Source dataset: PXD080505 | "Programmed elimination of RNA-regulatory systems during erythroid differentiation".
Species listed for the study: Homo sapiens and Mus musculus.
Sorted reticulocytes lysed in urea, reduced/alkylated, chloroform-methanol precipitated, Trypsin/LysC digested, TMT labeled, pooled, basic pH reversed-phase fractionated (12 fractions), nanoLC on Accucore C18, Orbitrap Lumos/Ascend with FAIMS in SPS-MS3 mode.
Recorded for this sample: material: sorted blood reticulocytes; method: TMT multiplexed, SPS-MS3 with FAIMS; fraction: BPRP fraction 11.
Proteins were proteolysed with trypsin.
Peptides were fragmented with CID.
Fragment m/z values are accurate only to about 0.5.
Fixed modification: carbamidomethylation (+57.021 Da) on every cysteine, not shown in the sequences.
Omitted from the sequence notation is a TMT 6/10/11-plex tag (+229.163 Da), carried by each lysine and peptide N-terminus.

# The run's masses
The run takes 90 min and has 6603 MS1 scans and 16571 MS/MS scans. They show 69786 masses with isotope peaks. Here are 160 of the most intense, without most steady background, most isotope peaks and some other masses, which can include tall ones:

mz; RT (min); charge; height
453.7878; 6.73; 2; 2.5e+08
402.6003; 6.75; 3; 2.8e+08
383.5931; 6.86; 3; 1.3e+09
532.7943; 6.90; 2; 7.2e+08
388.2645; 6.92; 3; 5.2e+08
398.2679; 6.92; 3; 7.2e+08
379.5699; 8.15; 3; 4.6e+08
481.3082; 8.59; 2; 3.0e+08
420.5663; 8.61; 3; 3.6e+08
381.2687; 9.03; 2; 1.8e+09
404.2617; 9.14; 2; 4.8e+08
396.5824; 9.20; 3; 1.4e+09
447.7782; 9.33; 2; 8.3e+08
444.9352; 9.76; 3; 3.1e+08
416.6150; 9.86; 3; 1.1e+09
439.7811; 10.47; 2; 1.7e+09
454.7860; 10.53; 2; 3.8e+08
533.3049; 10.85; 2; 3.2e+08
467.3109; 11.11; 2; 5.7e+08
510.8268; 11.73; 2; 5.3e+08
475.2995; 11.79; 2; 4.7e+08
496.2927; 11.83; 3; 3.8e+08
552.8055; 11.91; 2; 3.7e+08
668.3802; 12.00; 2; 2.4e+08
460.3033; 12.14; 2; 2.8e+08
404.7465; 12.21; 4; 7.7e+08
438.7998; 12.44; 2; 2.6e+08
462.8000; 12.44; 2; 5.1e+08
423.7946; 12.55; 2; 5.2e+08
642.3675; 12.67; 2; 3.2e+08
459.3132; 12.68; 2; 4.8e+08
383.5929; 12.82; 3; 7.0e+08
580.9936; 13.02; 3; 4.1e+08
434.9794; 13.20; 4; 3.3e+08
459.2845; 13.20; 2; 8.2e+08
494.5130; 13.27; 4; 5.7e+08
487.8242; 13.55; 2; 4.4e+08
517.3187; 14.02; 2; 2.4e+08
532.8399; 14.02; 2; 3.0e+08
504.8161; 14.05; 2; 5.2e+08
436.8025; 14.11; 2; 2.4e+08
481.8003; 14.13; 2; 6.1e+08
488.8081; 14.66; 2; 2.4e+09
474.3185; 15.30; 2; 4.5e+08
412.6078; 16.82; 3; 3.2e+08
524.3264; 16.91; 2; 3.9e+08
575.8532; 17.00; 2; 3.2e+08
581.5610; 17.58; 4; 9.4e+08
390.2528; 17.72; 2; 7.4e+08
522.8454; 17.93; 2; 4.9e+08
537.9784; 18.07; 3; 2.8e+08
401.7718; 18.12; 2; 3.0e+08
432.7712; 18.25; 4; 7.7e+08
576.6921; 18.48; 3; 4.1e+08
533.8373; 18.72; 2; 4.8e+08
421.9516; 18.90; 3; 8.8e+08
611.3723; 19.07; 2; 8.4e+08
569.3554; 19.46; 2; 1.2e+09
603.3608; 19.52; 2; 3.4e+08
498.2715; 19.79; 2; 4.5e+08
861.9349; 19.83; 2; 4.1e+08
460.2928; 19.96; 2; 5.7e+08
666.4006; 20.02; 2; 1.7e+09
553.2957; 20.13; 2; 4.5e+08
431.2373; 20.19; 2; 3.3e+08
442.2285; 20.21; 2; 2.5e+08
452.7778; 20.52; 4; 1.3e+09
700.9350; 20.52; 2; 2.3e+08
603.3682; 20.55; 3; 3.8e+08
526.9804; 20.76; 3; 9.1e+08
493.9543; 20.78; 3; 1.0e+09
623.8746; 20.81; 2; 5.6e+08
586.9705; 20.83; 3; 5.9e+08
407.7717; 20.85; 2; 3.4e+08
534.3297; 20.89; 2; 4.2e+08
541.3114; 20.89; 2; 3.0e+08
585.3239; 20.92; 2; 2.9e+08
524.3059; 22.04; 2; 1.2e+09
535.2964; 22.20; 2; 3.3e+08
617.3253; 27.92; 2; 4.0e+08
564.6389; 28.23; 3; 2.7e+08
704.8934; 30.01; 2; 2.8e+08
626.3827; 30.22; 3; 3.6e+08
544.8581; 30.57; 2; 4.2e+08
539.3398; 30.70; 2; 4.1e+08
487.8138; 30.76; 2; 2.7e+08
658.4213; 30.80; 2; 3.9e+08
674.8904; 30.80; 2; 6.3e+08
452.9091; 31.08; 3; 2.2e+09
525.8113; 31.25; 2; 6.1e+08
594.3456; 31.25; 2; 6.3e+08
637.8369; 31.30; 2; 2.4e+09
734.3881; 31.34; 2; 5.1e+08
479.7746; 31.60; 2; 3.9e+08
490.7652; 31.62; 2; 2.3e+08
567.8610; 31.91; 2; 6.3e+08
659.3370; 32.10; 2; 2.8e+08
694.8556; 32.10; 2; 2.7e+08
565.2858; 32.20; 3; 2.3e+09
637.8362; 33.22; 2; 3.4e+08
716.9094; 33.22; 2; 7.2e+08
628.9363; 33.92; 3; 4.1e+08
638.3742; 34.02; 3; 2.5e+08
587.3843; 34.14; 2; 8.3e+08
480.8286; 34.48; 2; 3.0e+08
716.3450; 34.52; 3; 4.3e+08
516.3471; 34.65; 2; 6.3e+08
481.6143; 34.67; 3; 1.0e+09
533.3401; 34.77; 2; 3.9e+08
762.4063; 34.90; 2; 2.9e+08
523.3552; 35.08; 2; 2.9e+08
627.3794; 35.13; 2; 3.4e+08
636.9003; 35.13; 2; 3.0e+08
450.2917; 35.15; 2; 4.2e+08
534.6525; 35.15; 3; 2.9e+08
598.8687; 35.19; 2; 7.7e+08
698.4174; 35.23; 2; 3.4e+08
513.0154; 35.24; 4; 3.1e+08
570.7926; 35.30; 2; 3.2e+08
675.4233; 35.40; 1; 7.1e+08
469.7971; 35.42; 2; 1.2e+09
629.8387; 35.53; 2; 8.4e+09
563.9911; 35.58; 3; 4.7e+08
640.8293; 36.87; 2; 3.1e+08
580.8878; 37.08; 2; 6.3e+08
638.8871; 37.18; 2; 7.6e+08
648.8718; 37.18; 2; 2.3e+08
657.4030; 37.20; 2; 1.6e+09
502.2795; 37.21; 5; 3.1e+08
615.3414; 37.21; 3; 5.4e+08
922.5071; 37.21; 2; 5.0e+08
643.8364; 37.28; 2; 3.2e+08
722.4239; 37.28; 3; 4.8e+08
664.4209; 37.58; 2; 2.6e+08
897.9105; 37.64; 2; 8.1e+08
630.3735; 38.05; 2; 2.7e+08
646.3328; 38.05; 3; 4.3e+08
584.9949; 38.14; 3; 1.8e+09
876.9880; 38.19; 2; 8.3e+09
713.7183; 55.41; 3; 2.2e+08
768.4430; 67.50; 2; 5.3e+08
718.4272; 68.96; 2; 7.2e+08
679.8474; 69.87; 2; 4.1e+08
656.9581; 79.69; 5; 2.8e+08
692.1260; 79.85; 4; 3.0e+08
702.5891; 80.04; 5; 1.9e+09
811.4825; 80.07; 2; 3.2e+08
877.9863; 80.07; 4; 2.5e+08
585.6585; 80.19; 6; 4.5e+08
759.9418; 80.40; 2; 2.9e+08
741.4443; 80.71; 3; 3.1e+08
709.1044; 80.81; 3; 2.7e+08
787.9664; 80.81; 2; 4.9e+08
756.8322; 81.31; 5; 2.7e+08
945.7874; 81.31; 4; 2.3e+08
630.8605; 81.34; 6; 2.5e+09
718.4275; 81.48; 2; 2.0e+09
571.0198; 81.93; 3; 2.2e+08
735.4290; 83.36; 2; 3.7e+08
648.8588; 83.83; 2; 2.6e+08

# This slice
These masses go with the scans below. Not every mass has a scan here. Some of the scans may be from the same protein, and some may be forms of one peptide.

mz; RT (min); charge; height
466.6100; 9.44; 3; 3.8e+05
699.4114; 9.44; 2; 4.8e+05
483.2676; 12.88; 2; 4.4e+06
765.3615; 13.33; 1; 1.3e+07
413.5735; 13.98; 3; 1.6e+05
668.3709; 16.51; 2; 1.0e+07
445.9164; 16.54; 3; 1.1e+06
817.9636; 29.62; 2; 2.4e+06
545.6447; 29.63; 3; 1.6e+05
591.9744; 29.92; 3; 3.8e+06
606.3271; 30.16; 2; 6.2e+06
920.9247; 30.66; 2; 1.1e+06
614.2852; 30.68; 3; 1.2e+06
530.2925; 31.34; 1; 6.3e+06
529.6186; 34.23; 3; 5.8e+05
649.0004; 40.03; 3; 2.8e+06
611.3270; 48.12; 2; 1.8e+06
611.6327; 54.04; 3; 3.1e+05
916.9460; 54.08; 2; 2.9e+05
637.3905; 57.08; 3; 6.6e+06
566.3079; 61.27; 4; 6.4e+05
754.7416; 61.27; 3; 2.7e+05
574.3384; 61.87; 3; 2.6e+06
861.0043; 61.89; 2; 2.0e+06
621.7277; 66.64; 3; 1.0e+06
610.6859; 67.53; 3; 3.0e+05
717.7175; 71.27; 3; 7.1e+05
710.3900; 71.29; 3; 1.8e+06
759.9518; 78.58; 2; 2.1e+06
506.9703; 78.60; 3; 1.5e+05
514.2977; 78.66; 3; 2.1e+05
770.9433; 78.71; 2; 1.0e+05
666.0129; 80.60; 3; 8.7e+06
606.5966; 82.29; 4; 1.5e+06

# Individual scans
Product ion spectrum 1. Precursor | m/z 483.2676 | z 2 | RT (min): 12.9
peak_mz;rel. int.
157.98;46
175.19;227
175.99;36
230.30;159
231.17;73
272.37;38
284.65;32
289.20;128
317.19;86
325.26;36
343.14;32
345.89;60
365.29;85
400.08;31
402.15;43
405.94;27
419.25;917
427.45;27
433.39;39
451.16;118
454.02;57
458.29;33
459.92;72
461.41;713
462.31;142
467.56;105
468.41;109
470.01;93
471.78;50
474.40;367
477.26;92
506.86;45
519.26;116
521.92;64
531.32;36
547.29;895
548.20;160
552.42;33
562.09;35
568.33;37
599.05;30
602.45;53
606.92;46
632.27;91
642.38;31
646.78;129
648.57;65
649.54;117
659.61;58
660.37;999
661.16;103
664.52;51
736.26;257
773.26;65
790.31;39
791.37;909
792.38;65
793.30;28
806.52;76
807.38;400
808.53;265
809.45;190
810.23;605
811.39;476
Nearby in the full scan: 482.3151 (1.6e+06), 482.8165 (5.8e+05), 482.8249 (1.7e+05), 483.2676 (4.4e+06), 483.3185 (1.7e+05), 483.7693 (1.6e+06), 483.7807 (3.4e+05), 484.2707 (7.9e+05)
Explained peaks: no assignments
ID: unidentified

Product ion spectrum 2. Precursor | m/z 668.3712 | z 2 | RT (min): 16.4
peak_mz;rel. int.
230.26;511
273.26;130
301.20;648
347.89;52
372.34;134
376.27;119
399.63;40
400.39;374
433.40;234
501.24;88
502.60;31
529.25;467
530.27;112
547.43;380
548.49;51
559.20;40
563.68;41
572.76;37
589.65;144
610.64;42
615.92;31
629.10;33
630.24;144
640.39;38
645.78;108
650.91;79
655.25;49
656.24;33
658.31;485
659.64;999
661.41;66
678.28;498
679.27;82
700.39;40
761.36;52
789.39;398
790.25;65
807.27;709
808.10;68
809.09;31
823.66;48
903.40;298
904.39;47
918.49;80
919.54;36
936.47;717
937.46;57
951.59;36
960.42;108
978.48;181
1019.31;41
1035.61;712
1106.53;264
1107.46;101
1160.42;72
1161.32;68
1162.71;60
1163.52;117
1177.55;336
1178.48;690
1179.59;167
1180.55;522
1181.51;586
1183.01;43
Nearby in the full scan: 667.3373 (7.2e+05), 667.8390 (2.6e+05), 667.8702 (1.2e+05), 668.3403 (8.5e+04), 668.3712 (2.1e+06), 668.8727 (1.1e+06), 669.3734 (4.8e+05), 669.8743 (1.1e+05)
Explained peaks: parent-H2O++ (659.64) | y6 (936.47) | y7 (1035.61) | y5 (807.27) | b1 (301.20) | y4 (678.28) | b4 (658.31) | b3 (529.25) | b5 (789.39) | y3 (547.43) | b2 (400.39) | b6 (903.40) | y2 (433.40) | a2 (372.34) | a1 (273.26) | y1 (376.27) | b3 13C (530.27) | b7 (960.42) | a3 (501.24) | y4 13C (679.27) | y6-H2O (918.49) | y5 13C (808.10) | y4-NH3 (661.41) | b5 13C (790.25) | y6 13C (937.46) | a5 (761.36) | y3 13C (548.49) | b6 13C (904.39) | b4-H2O (640.39)
ID: AVEEMNGK
Assignment confidence: 0.99
From: Polyadenylate-binding protein 4 (PABPC4, Q13310, Homo sapiens)

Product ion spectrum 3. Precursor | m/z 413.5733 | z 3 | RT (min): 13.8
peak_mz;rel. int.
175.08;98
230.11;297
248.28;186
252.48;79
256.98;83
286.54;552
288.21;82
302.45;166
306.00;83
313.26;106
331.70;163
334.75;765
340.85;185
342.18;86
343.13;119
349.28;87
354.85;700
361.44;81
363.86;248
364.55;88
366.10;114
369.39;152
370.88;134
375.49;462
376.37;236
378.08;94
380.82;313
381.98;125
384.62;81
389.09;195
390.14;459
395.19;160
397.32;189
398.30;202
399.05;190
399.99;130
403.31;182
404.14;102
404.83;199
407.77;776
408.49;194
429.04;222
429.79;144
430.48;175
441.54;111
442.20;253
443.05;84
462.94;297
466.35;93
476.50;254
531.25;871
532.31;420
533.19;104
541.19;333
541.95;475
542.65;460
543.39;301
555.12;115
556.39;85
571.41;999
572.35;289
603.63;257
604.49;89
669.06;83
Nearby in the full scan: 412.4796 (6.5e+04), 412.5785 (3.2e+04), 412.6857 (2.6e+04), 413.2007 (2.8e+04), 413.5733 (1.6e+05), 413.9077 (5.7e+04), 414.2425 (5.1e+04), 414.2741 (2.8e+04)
Explained peaks: b3 (571.41) | y4 (531.25) | parent-H2O+++ (407.77) | y5++ (334.75) | b4++ (354.85) | a3 (543.39) | b3 13C (572.35) | b6++ (476.50) | b2 (442.20) | b1 (343.13) | y1 (175.08) | b2 13C (443.05) | y2 (288.21)
ID: LVEHDQLR
Assignment confidence: 0.90
From: Antigen peptide transporter 2 (Tap2, P36371)

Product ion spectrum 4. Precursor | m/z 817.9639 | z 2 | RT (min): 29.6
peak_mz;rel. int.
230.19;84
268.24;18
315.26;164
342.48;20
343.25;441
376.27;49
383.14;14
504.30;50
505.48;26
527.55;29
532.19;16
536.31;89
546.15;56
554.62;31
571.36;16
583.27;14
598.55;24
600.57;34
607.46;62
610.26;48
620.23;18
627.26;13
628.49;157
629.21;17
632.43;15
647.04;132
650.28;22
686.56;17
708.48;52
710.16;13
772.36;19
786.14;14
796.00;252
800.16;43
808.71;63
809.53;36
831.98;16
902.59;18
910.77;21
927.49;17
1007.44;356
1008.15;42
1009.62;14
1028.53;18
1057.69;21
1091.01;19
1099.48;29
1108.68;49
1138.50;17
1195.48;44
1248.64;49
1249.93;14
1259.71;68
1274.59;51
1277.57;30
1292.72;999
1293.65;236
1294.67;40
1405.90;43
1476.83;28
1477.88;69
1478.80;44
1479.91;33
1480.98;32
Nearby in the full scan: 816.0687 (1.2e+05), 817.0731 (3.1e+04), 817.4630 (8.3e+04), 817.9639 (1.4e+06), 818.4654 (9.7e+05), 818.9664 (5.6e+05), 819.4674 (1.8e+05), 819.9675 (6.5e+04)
Explained peaks: y10 (1292.72) | b1 (343.25) | y7 (1007.44) | y10 13C (1293.65) | a1 (315.26) | b4 (628.49) | y10++ (647.04) | y2 (536.31) | b10 (1259.71) | y3 (607.46) | y4 (708.48) | y7++ (504.30) | y8 (1108.68) | y1 (376.27) | a4 (600.57) | b3 (527.55) | y9++ (598.55)
ID: LPSTPTTTACK
Assignment confidence: 0.99
From: La-related protein 4B (Larp4b, Q6A0A2)

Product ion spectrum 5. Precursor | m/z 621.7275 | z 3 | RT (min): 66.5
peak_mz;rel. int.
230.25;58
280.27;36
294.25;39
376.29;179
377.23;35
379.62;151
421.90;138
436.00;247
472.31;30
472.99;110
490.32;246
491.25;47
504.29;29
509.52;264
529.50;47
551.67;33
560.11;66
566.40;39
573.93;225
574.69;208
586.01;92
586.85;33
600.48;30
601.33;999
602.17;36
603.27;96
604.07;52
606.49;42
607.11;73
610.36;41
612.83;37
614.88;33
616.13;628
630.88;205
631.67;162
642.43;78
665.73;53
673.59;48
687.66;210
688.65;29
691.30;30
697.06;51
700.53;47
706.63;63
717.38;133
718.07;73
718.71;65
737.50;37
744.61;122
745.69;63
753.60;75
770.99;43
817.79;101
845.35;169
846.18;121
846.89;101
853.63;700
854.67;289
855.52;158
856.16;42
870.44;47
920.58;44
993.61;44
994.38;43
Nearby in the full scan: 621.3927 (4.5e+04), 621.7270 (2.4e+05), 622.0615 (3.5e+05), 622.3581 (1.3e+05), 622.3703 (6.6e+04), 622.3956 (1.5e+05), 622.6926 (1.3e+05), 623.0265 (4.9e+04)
Explained peaks: b4-NH3 (853.63) | parent-H2O+++ (616.13) | b4-NH3 13C (854.67) | b5++ (509.52) | b4++ (436.00) | y2 (490.32) | b8++ (687.66) | b7++ (630.88) | y1 (376.29) | b3++ (379.62) | y4 (717.38) | b9++ (744.61) | y3 (603.27) | y2 13C (491.25) | b2 (700.53) | y6 (993.61) | y1 13C (377.23) | y2-H2O (472.31)
ID: KLGIFENLNK
Assignment confidence: 0.99
From: Phosphatidylinositol-3-phosphate phosphatase MTMR1 (Mtmr1, Q9Z2C4)

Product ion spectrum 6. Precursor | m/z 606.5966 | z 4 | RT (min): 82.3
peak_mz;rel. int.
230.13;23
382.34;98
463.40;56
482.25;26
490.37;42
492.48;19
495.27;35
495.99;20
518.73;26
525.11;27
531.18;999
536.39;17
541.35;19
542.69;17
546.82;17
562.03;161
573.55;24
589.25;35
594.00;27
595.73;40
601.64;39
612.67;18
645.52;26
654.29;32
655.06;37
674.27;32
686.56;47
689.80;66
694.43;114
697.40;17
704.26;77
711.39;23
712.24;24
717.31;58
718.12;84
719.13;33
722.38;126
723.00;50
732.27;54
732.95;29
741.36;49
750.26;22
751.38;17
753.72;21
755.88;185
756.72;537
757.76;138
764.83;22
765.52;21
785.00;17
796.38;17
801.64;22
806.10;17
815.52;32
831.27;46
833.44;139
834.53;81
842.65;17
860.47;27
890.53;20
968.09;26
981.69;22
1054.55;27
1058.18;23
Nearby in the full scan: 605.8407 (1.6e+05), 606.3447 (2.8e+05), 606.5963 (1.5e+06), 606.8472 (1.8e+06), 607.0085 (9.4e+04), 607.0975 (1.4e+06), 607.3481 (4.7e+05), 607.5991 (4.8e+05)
Explained peaks: y9+++ (531.18) | b5 (833.44) | y8++ (722.38) | y13+++ (694.43) | b8++ (718.12) | b5 13C (834.53) | b4 (704.26) | y2 (463.40) | y4 (741.36) | b2 (490.37) | b5-H2O (815.52) | y10++ (860.47)
ID: LFITEFPKPEFMSK with a sodium ion in place of a proton (+21.982 Da); the site is not settled
Assignment confidence: 0.90
From: 5'-AMP-activated protein kinase subunit gamma-1 (Prkag1, O54950)

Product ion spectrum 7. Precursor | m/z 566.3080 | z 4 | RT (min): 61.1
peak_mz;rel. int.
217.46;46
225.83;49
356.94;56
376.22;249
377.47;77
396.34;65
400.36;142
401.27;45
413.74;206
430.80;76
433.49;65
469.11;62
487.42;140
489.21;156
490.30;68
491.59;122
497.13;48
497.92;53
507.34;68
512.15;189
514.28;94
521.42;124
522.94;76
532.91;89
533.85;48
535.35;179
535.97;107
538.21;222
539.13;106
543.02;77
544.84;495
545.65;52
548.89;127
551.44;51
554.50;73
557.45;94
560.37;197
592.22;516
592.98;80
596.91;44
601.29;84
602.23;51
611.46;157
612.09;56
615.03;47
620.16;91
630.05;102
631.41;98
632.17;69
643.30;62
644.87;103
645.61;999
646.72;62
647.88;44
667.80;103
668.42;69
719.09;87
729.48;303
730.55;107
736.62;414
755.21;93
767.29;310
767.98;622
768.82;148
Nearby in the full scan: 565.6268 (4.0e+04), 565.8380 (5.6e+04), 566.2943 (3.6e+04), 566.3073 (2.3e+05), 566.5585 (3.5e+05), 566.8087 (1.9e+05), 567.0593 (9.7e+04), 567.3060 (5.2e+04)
Explained peaks: y9++ (645.61) | b11++ (736.62) | y11++ (767.29) | b5 (729.48) | y1 (376.22) | y3 (560.37) | y11+++ (512.15) | b9++ (611.46) | y2 (489.21) | b2 (400.36) | b3 (487.42) | y7++ (521.42) | b8++ (535.97) | b5 13C (730.55) | b10++ (667.80) | y4 (631.41) | y10++ (719.09) | b4 (601.29) | y2 13C (490.30) | b2 13C (401.27) | y8++ (596.91)
ID: GISNQPFPELHCAALK, carrying a sodium ion in place of a proton (+21.982 Da) at an undetermined site
Assignment confidence: 0.90
From: 26S proteasome non-ATPase regulatory subunit 5 (Psmd5, Q8BJY1)

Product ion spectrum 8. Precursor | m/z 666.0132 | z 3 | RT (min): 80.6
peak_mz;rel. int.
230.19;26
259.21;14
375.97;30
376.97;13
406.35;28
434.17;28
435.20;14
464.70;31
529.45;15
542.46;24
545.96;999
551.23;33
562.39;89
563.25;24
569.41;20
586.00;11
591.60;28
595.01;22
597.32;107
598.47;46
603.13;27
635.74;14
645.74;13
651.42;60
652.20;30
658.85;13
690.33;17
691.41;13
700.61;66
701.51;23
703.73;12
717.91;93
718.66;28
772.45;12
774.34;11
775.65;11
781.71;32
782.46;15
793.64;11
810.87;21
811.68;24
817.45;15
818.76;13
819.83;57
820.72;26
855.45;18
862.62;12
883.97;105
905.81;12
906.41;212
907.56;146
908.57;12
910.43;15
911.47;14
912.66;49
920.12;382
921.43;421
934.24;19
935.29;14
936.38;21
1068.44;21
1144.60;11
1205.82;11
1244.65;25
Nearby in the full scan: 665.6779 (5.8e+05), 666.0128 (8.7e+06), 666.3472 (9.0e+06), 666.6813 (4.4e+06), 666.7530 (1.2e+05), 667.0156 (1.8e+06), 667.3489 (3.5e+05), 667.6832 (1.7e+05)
Explained peaks: y6++ (545.96) | b6 (906.41) | b6 13C (907.56) | b3 (597.32) | b10++ (717.91) | y2 (562.39) | y9++ (700.61) | b3 13C (598.47) | y10++ (781.71) | a2 (406.35) | b2 (434.17) | y7++ (603.13) | y2 13C (563.25) | b11++ (810.87) | a3 (569.41)
ID: GFYPPDIYTEWK, carrying a sodium ion in place of a proton (+21.982 Da) at an undetermined site
Assignment confidence: 0.90

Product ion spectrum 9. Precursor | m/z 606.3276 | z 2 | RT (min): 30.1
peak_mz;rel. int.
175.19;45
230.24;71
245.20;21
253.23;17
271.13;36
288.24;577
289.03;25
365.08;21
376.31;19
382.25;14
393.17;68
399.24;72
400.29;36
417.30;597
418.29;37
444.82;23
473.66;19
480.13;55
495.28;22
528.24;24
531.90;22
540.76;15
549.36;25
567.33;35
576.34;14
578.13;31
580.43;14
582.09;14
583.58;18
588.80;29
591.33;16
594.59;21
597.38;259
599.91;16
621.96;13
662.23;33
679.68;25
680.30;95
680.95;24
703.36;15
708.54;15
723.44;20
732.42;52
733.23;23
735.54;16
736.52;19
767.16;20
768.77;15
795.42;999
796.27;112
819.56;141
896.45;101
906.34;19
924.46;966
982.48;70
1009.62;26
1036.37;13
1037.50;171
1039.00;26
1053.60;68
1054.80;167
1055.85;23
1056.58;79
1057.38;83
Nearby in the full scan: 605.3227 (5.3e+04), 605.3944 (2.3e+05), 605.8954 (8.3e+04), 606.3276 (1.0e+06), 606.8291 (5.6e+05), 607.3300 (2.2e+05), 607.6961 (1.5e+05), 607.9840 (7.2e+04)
Explained peaks: b5 (795.42) | b6 (924.46) | y3 (417.30) | y2 (288.24) | parent-H2O++ (597.38) | b7 (1037.50) | y7 (819.56) | b5 13C (796.27) | a6 (896.45) | b4 (680.30) | y3-H2O (399.24) | b1 (393.17) | y6 (732.42) | y1 (175.19) | y3 13C (418.29) | y2-NH3 (271.13) | b3 (567.33) | a7 (1009.62) | b3-H2O (549.36) | y6 13C (733.23)
ID: YSSLDELR
Assignment confidence: 0.99
From: Gag protein (gag, Q7TQ39)

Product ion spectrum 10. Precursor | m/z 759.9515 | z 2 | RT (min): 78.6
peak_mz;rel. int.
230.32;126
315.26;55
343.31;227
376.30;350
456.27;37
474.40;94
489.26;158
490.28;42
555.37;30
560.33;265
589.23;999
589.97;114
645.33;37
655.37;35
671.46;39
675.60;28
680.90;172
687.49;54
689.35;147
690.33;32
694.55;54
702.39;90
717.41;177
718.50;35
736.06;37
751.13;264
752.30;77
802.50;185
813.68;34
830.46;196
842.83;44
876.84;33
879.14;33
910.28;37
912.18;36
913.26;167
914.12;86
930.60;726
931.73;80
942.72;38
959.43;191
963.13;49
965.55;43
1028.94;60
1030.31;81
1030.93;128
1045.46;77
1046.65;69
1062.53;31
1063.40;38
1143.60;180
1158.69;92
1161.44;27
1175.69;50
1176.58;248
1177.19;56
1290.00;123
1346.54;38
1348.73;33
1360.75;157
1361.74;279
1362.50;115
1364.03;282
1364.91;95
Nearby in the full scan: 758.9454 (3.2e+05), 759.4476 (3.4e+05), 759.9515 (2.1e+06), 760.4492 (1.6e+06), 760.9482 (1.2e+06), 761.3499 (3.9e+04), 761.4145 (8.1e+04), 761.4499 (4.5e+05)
Explained peaks: b3 (589.23) | y6 (930.60) | y1 (376.30) | y3 (560.33) | parent-H2O++ (751.13) | y8 (1176.58) | b1 (343.31) | b5 (830.46) | b6 (959.43) | y5 (802.50) | b8 (1143.60) | b4 (717.41) | y2 (489.26) | y4 (689.35) | b2 (474.40) | y8-H2O (1158.69) | y6 13C (931.73) | y7 (1045.46) | a1 (315.26) | y2 13C (490.28) | y4-H2O (671.46) | b2-H2O (456.27) | b4 13C (718.50) | y4 13C (690.33)
ID: LMDQLEALK
Assignment confidence: 0.99
From: Vacuolar protein sorting-associated protein VTA1 homolog (Vta1, Q9CR26)

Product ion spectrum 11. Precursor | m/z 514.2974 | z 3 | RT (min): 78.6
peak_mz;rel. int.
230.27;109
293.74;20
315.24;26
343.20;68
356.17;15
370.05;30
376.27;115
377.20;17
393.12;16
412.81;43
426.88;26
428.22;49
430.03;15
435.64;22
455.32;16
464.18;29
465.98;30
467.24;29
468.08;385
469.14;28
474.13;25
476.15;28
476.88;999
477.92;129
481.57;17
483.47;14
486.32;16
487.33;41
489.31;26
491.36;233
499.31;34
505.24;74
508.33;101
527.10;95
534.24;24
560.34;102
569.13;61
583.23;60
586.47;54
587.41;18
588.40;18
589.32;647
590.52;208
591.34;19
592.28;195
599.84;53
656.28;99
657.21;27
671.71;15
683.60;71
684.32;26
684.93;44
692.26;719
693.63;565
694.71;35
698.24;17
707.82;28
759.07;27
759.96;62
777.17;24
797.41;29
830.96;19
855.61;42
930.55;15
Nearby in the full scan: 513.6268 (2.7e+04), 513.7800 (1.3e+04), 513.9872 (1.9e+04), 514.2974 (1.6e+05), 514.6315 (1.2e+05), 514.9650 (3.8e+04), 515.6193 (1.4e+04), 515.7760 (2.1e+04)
Relative to scan 10, this peptide measures about 21.98 Da heavier. Recurring here: scan 10's b1, b2, b3, y1, y2 and y3.
Explained peaks: y6++ (476.88) | b3 (589.32) | b6++ (491.36) | y1 (376.27) | y3 (560.34) | parent-H2O+++ (508.33) | b7++ (527.10) | b1 (343.20) | y8++ (599.84) | y5++ (412.81) | y2 (489.31) | a1 (315.24) | b2 (474.13) | y7++ (534.24) | y1 13C (377.20)
ID: LMDQLEALK and a sodium ion in place of a proton (+21.982 Da), position not fixed by the fragments
Assignment confidence: 0.90
From: Vacuolar protein sorting-associated protein VTA1 homolog (Vta1, Q9CR26)

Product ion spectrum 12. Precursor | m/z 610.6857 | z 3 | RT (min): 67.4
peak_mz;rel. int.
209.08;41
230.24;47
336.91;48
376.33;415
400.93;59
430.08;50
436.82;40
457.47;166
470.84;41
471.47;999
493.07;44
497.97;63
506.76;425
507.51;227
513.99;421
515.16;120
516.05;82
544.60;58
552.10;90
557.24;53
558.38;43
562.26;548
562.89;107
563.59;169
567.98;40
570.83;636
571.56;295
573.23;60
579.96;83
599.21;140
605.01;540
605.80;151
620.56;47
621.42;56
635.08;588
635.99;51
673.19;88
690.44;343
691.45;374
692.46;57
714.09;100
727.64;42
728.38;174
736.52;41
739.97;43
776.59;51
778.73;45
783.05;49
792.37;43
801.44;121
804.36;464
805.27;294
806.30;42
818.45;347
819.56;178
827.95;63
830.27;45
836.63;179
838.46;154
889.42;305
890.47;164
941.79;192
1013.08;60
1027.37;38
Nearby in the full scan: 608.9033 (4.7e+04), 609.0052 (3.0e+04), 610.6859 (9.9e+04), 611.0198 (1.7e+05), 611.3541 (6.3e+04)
Explained peaks: b6++ (471.47) | b9++ (635.08) | y2 (562.26) | parent-H2O+++ (605.01) | b5 (804.36) | b7++ (506.76) | y6++ (513.99) | y1 (376.33) | b4 (691.45) | y4 (818.45) | y3 (690.44) | y5 (889.42) | b5 13C (805.27) | y4 13C (819.56) | b10++ (728.38) | y5 13C (890.47) | y4-NH3 (801.44) | b4 13C (692.46)
ID: LSNFLHAQQWK
Assignment confidence: 0.99
From: Eukaryotic elongation factor 2 kinase (Eef2k, O08796)

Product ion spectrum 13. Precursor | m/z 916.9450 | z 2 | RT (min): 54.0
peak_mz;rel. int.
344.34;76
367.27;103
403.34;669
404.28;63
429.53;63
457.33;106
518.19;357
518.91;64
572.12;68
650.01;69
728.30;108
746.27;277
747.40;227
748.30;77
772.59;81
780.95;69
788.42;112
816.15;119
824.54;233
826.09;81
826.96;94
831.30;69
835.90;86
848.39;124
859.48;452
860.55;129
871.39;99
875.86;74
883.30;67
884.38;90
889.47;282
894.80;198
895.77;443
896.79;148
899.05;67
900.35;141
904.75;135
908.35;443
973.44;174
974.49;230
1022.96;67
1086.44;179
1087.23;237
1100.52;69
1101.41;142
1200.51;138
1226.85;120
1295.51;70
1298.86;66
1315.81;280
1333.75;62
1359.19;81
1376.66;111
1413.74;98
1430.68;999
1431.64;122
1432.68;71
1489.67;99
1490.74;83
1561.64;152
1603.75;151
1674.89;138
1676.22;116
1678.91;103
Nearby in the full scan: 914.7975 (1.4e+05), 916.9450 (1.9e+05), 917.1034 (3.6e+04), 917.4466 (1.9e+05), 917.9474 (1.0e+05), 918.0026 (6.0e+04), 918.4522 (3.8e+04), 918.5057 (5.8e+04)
Explained peaks: b10 (1430.68) | y3 (403.34) | b5 (859.48) | parent-H2O++ (908.35) | y4 (518.19) | b9 (1315.81) | b4 (746.27) | y8 (974.49) | b7 (1086.44) | b6 (973.44) | b11 (1561.64) | b8 (1200.51) | b10 13C (1431.64) | y11 (1376.66) | b4-H2O (728.30) | b2 (457.33) | y12 (1489.67) | b10-NH3 (1413.74) | y12 13C (1490.74) | b1 (344.34) | a5 (831.30) | y3 13C (404.28)
ID: NLCEININDDMPR
Assignment confidence: 0.99
From: WD repeat-containing protein 91 (Wdr91, Q7TMQ7)

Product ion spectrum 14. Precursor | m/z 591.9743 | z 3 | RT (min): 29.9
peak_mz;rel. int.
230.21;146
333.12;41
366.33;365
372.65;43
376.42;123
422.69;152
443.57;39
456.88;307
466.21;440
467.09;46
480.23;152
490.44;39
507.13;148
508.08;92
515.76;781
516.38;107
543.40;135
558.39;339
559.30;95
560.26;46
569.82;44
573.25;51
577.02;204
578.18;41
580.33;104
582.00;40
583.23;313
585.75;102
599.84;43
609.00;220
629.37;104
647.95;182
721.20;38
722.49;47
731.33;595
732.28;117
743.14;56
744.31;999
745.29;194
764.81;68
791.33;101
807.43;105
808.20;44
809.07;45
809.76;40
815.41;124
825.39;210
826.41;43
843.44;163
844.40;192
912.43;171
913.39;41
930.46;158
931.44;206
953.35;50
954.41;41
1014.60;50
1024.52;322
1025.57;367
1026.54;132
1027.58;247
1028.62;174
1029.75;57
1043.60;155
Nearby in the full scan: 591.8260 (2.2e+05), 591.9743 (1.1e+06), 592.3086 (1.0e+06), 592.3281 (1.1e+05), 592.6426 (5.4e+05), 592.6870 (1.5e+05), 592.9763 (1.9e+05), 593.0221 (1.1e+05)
Explained peaks: b6 (744.31) | y9++ (515.76) | y6 (731.33) | y8++ or b8++ (466.21) | b9-H2O (1025.57) | y6++ (366.33) | b4 (558.39) | b8-H2O++ (456.88) | y11++ (609.00) | b7-H2O (825.39) | y8 (931.44) | b6 13C (745.29) | y7 (844.40) | b11++ (647.95) | b8-H2O (912.43) | b7 (843.44) | b8 (930.46) | b9 (1043.60) | y7++ or b7++ (422.69) | y4 (480.23) | b9-H2O 13C (1026.54) | y6 13C (732.28) | b5 (629.37) | b14-H2O++ (791.33) | b4 13C (559.30) | b13++ (764.81) | y10++ (573.25) | y11-H2O++ (599.84) | y3 (333.12) | b8-H2O 13C (913.39)
ID: AAADADVSLHNFSAR
Assignment confidence: 0.99
From: Proteasome assembly chaperone 4 (Psmg4, P0C7N9)

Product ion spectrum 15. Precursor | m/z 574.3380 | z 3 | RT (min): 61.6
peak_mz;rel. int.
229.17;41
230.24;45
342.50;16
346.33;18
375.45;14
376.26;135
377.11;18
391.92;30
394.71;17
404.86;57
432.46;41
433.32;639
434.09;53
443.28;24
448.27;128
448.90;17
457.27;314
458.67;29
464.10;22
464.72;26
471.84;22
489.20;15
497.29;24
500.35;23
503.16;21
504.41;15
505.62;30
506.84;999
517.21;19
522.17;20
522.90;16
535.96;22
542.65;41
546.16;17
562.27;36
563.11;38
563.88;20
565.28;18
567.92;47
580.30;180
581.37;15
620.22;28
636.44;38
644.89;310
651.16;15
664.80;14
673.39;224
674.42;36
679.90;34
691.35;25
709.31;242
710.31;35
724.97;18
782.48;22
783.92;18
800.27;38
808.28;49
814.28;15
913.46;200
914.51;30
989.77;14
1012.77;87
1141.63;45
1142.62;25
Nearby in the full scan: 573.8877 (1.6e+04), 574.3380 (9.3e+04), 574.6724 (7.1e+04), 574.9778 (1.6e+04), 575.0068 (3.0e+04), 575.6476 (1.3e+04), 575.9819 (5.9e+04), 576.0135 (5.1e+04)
Explained peaks: b7++ (506.84) | y2 (433.32) | b6++ (457.27) | b9++ (644.89) | y4 (709.31) | b10++ or y10-H2O++ (673.39) | b6 (913.46) | y3 (580.30) | y1 (376.26) | b6-H2O++ (448.27) | b7 (1012.77) | y5++ (404.86) | y5 (808.28) | b8 (1141.63) | b5 (800.27) | y4 13C (710.31) | b6 13C (914.51) | y4-H2O (691.35) | b8 13C (1142.62) | a2 (443.28) | y1 13C (377.11) | y3 13C (581.37)
ID: QLQNSLVEFGK
Assignment confidence: 0.99
From: Threonine--tRNA ligase 2, cytoplasmic (Tars3, Q8BLY2)

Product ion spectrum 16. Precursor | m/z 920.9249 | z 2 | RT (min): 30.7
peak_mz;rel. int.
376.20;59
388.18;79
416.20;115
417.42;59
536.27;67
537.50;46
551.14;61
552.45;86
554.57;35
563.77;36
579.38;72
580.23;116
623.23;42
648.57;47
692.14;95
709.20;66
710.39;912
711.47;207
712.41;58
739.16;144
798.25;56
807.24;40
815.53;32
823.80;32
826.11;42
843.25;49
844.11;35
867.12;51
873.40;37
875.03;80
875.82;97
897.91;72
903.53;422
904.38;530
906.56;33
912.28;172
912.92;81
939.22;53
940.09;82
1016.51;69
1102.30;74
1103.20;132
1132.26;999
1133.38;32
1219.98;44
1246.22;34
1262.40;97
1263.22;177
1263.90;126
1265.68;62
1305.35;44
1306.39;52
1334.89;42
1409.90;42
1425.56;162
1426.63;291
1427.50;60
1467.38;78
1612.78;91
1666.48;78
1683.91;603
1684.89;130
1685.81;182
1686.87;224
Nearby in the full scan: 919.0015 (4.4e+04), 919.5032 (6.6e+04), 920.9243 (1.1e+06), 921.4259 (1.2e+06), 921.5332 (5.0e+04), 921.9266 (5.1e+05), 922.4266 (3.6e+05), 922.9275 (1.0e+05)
Explained peaks: y4 (710.39) | y4 13C (711.47) | y9 (1425.56) | b3 (739.16) | b1 (416.20) | y8 (1262.40) | a1 (388.18) | y7 (1102.30) | b2 (579.38) | b5 (1016.51) | y2 (536.27) | a2 (551.14) | y1 (376.20) | y6 (939.22) | b8 (1305.35) | y3 (623.23) | y5-H2O (807.24)
ID: WYCYNDSSCK
Assignment confidence: 0.99
From: Ubiquitin carboxyl-terminal hydrolase 32 (Usp32, F8VPZ3)

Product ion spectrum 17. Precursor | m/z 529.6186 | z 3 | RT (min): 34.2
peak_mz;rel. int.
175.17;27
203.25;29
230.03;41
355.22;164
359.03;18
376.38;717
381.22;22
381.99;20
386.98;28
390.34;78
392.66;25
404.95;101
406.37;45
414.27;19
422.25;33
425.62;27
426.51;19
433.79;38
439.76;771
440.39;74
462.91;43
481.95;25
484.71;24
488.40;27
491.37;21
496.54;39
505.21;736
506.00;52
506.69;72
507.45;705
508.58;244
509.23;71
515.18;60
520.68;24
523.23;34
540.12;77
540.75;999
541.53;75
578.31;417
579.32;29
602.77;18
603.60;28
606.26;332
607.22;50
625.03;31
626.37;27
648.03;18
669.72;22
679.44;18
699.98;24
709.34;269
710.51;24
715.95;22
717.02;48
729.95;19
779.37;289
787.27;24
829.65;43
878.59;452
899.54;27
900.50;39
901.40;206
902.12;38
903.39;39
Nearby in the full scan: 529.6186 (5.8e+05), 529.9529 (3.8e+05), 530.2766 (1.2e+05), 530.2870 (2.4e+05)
Explained peaks: b9++ (540.75) | b7++ (439.76) | b8++ (505.21) | y1 (376.38) | y2 (507.45) | b7 (878.59) | y3 (578.31) | b10++ (606.26) | b6 (779.37) | y4 (709.34) | y2 13C (508.58) | y5++ (404.95) | y3 13C (579.32) | y4 13C (710.51)
ID: SYNGGAVMAMK
Assignment confidence: 0.99
From: Proteasome subunit beta type-3 (Psmb3, Q9R1P1)

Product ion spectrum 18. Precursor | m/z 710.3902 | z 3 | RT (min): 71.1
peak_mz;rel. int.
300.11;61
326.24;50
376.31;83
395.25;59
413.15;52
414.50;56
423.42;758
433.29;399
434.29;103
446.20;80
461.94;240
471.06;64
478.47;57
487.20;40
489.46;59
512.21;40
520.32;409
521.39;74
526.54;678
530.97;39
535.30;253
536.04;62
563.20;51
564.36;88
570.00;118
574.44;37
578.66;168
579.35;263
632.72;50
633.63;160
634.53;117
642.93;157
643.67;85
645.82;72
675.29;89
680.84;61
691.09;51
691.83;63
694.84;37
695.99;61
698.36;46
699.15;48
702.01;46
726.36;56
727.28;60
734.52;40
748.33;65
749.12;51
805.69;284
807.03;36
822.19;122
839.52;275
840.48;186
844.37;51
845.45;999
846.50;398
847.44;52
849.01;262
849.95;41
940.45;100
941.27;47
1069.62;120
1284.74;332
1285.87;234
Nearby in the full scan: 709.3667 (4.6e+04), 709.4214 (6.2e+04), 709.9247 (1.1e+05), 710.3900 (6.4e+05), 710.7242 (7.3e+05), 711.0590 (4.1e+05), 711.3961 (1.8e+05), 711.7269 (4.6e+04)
Explained peaks: y6 (845.45) | y6++ (423.42) | b7-H2O++ (526.54) | y3 (520.32) | y2 (433.29) | y6 13C (846.50) | b9 (1284.74) | b12++ (805.69) | b5 (839.52) | b13++ (849.01) | b7++ or a3 (535.30) | b9 13C (1285.87) | b5 13C (840.48) | b8++ (578.66) | b9++ (642.93) | b7 (1069.62) | b8-H2O++ (570.00) | y2 13C (434.29) | b6 (940.45) | y1 (376.31) | b2-H2O (446.20) | y3 13C (521.39) | y10++ (645.82) | b4 (726.36) | b3 (563.20) | b6 13C (941.27) | y7++ (487.20) | y8++ (530.97)
ID: FSVYITESQPDLSGK
Assignment confidence: 0.99
From: Translation initiation factor eIF2B subunit alpha (Eif2b1, Q99LC8)

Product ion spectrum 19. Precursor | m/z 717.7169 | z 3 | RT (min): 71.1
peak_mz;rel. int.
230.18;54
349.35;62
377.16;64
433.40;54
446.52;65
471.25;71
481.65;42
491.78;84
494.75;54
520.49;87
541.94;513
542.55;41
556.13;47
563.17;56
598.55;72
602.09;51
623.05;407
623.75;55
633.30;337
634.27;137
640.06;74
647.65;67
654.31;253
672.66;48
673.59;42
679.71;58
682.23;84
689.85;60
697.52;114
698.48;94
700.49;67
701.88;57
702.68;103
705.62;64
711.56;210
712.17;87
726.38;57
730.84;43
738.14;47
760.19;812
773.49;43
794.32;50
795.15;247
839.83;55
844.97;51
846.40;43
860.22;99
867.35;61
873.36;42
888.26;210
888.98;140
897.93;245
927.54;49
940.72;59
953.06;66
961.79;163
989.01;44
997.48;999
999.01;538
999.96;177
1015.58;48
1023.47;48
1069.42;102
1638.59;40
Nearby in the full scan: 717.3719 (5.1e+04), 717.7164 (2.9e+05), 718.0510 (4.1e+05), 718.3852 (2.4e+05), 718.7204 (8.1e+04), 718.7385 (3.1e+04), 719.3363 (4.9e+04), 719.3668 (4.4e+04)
Relative to scan 18, this peptide measures about 21.98 Da heavier. Shared peaks include scan 18's b3, b4, b7, y2 and y3. Moved by the same mass, divided by the ion's charge: scan 18's b13++ to 860.22, y6 to 867.35, y8++ to 541.94.
Explained peaks: b11++ (760.19) | y8++ (541.94) | y4 (633.30) | y12++ (795.15) | parent-H2O+++ (711.56) | b14++ or y14++ (888.26) | y4 13C (634.27) | b7 (1069.42) | b13++ (860.22) | y3 (520.49) | b10-H2O++ (682.23) | b1 (377.16) | y6 (867.35) | b4 (726.38) | b3 (563.17) | y2 (433.40)
ID: FSVYITESQPDLSGK with a sodium ion in place of a proton (+21.982 Da); the site is not settled
Assignment confidence: 0.90
From: Translation initiation factor eIF2B subunit alpha (Eif2b1, Q99LC8)

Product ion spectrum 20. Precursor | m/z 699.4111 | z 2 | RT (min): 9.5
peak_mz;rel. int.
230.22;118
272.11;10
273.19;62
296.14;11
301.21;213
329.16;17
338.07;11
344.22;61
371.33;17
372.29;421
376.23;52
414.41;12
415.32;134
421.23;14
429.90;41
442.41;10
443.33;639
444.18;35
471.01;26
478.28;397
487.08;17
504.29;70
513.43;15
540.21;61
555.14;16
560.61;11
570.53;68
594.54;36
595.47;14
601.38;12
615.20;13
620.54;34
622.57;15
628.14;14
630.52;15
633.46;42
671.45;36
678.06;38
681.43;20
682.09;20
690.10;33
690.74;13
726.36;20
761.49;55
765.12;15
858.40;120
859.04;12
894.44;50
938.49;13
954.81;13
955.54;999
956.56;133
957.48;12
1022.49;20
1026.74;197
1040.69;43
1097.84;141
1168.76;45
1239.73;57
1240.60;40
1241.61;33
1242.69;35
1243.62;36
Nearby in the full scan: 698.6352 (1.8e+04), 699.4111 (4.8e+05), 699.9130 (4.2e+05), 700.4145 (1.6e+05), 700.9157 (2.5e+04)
Explained peaks: y6 (955.54) | b3 (443.33) | b2 (372.29) | y6++ (478.28) | b1 (301.21) | y7 (1026.74) | y8 (1097.84) | a3 (415.32) | y6 13C (956.56) | y5 (858.40) | y2 (504.29) | a1 (273.19) | a2 (344.22) | y4 (761.49) | y1 (376.23) | b7 (894.44) | y3 (633.46) | y5++ (429.90) | b3 13C (444.18) | b8 (1022.49)
ID: AAAPPQEQK
Assignment confidence: 0.99
From: Polyadenylate-binding protein 4 (PABPC4, Q13310, Homo sapiens)

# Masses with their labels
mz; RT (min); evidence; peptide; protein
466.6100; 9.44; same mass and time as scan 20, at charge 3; AAAPPQEQK; PABPC4
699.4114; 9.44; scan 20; AAAPPQEQK; PABPC4
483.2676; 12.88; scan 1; unknown; -
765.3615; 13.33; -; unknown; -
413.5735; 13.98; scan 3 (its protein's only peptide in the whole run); LVEHDQLR; Tap2 (rests on one peptide)
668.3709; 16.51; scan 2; AVEEMNGK; PABPC4
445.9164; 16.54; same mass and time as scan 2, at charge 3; AVEEMNGK; PABPC4
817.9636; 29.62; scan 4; LPSTPTTTACK; Larp4b
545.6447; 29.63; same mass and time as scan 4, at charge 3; LPSTPTTTACK; Larp4b
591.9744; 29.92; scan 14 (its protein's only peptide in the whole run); AAADADVSLHNFSAR; Psmg4 (rests on one peptide)
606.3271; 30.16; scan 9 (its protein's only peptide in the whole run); YSSLDELR; gag (rests on one peptide)
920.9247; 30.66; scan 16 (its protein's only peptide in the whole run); WYCYNDSSCK; Usp32 (rests on one peptide)
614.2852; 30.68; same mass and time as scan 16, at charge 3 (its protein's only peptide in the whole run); WYCYNDSSCK; Usp32 (rests on one peptide)
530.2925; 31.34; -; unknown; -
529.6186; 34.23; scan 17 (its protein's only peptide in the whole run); SYNGGAVMAMK; Psmb3 (rests on one peptide)
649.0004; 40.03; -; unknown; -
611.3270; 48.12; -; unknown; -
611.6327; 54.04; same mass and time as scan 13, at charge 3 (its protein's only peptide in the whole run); NLCEININDDMPR; Wdr91 (rests on one peptide)
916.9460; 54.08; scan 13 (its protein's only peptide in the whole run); NLCEININDDMPR; Wdr91 (rests on one peptide)
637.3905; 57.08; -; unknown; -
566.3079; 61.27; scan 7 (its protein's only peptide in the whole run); GISNQPFPELHCAALK + a sodium ion in place of a proton (+21.982 Da) (site open); Psmd5 (rests on one peptide)
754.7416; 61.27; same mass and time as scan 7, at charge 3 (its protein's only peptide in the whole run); GISNQPFPELHCAALK + a sodium ion in place of a proton (+21.982 Da) (site open); Psmd5 (rests on one peptide)
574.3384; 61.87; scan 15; QLQNSLVEFGK; Tars3
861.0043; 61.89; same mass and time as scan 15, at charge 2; QLQNSLVEFGK; Tars3
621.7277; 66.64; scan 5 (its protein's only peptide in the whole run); KLGIFENLNK; Mtmr1 (rests on one peptide)
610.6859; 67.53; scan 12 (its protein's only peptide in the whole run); LSNFLHAQQWK; Eef2k (rests on one peptide)
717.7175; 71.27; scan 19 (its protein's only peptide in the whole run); FSVYITESQPDLSGK, carrying a sodium ion in place of a proton (+21.982 Da) at an undetermined site; Eif2b1 (rests on one peptide)
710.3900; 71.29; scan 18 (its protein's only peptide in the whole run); FSVYITESQPDLSGK; Eif2b1 (rests on one peptide)
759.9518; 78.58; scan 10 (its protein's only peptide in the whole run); LMDQLEALK; Vta1 (rests on one peptide)
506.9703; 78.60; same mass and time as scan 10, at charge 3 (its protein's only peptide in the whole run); LMDQLEALK; Vta1 (rests on one peptide)
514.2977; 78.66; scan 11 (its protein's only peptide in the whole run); LMDQLEALK and a sodium ion in place of a proton (+21.982 Da), position not fixed by the fragments; Vta1 (rests on one peptide)
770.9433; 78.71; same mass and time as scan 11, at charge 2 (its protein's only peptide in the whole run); LMDQLEALK with a sodium ion in place of a proton (+21.982 Da); the site is not settled; Vta1 (rests on one peptide)
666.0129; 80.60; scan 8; GFYPPDIYTEWK, carrying a sodium ion in place of a proton (+21.982 Da) at an undetermined site; -
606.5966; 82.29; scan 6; LFITEFPKPEFMSK plus a sodium ion in place of a proton (+21.982 Da), site not determined; Prkag1

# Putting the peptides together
- Scans 2 and 20: 2 peptides of Polyadenylate-binding protein 4 (PABPC4, Q13310, Homo sapiens). These scans cover residues 247-254 and 560-568 of its 644 residues.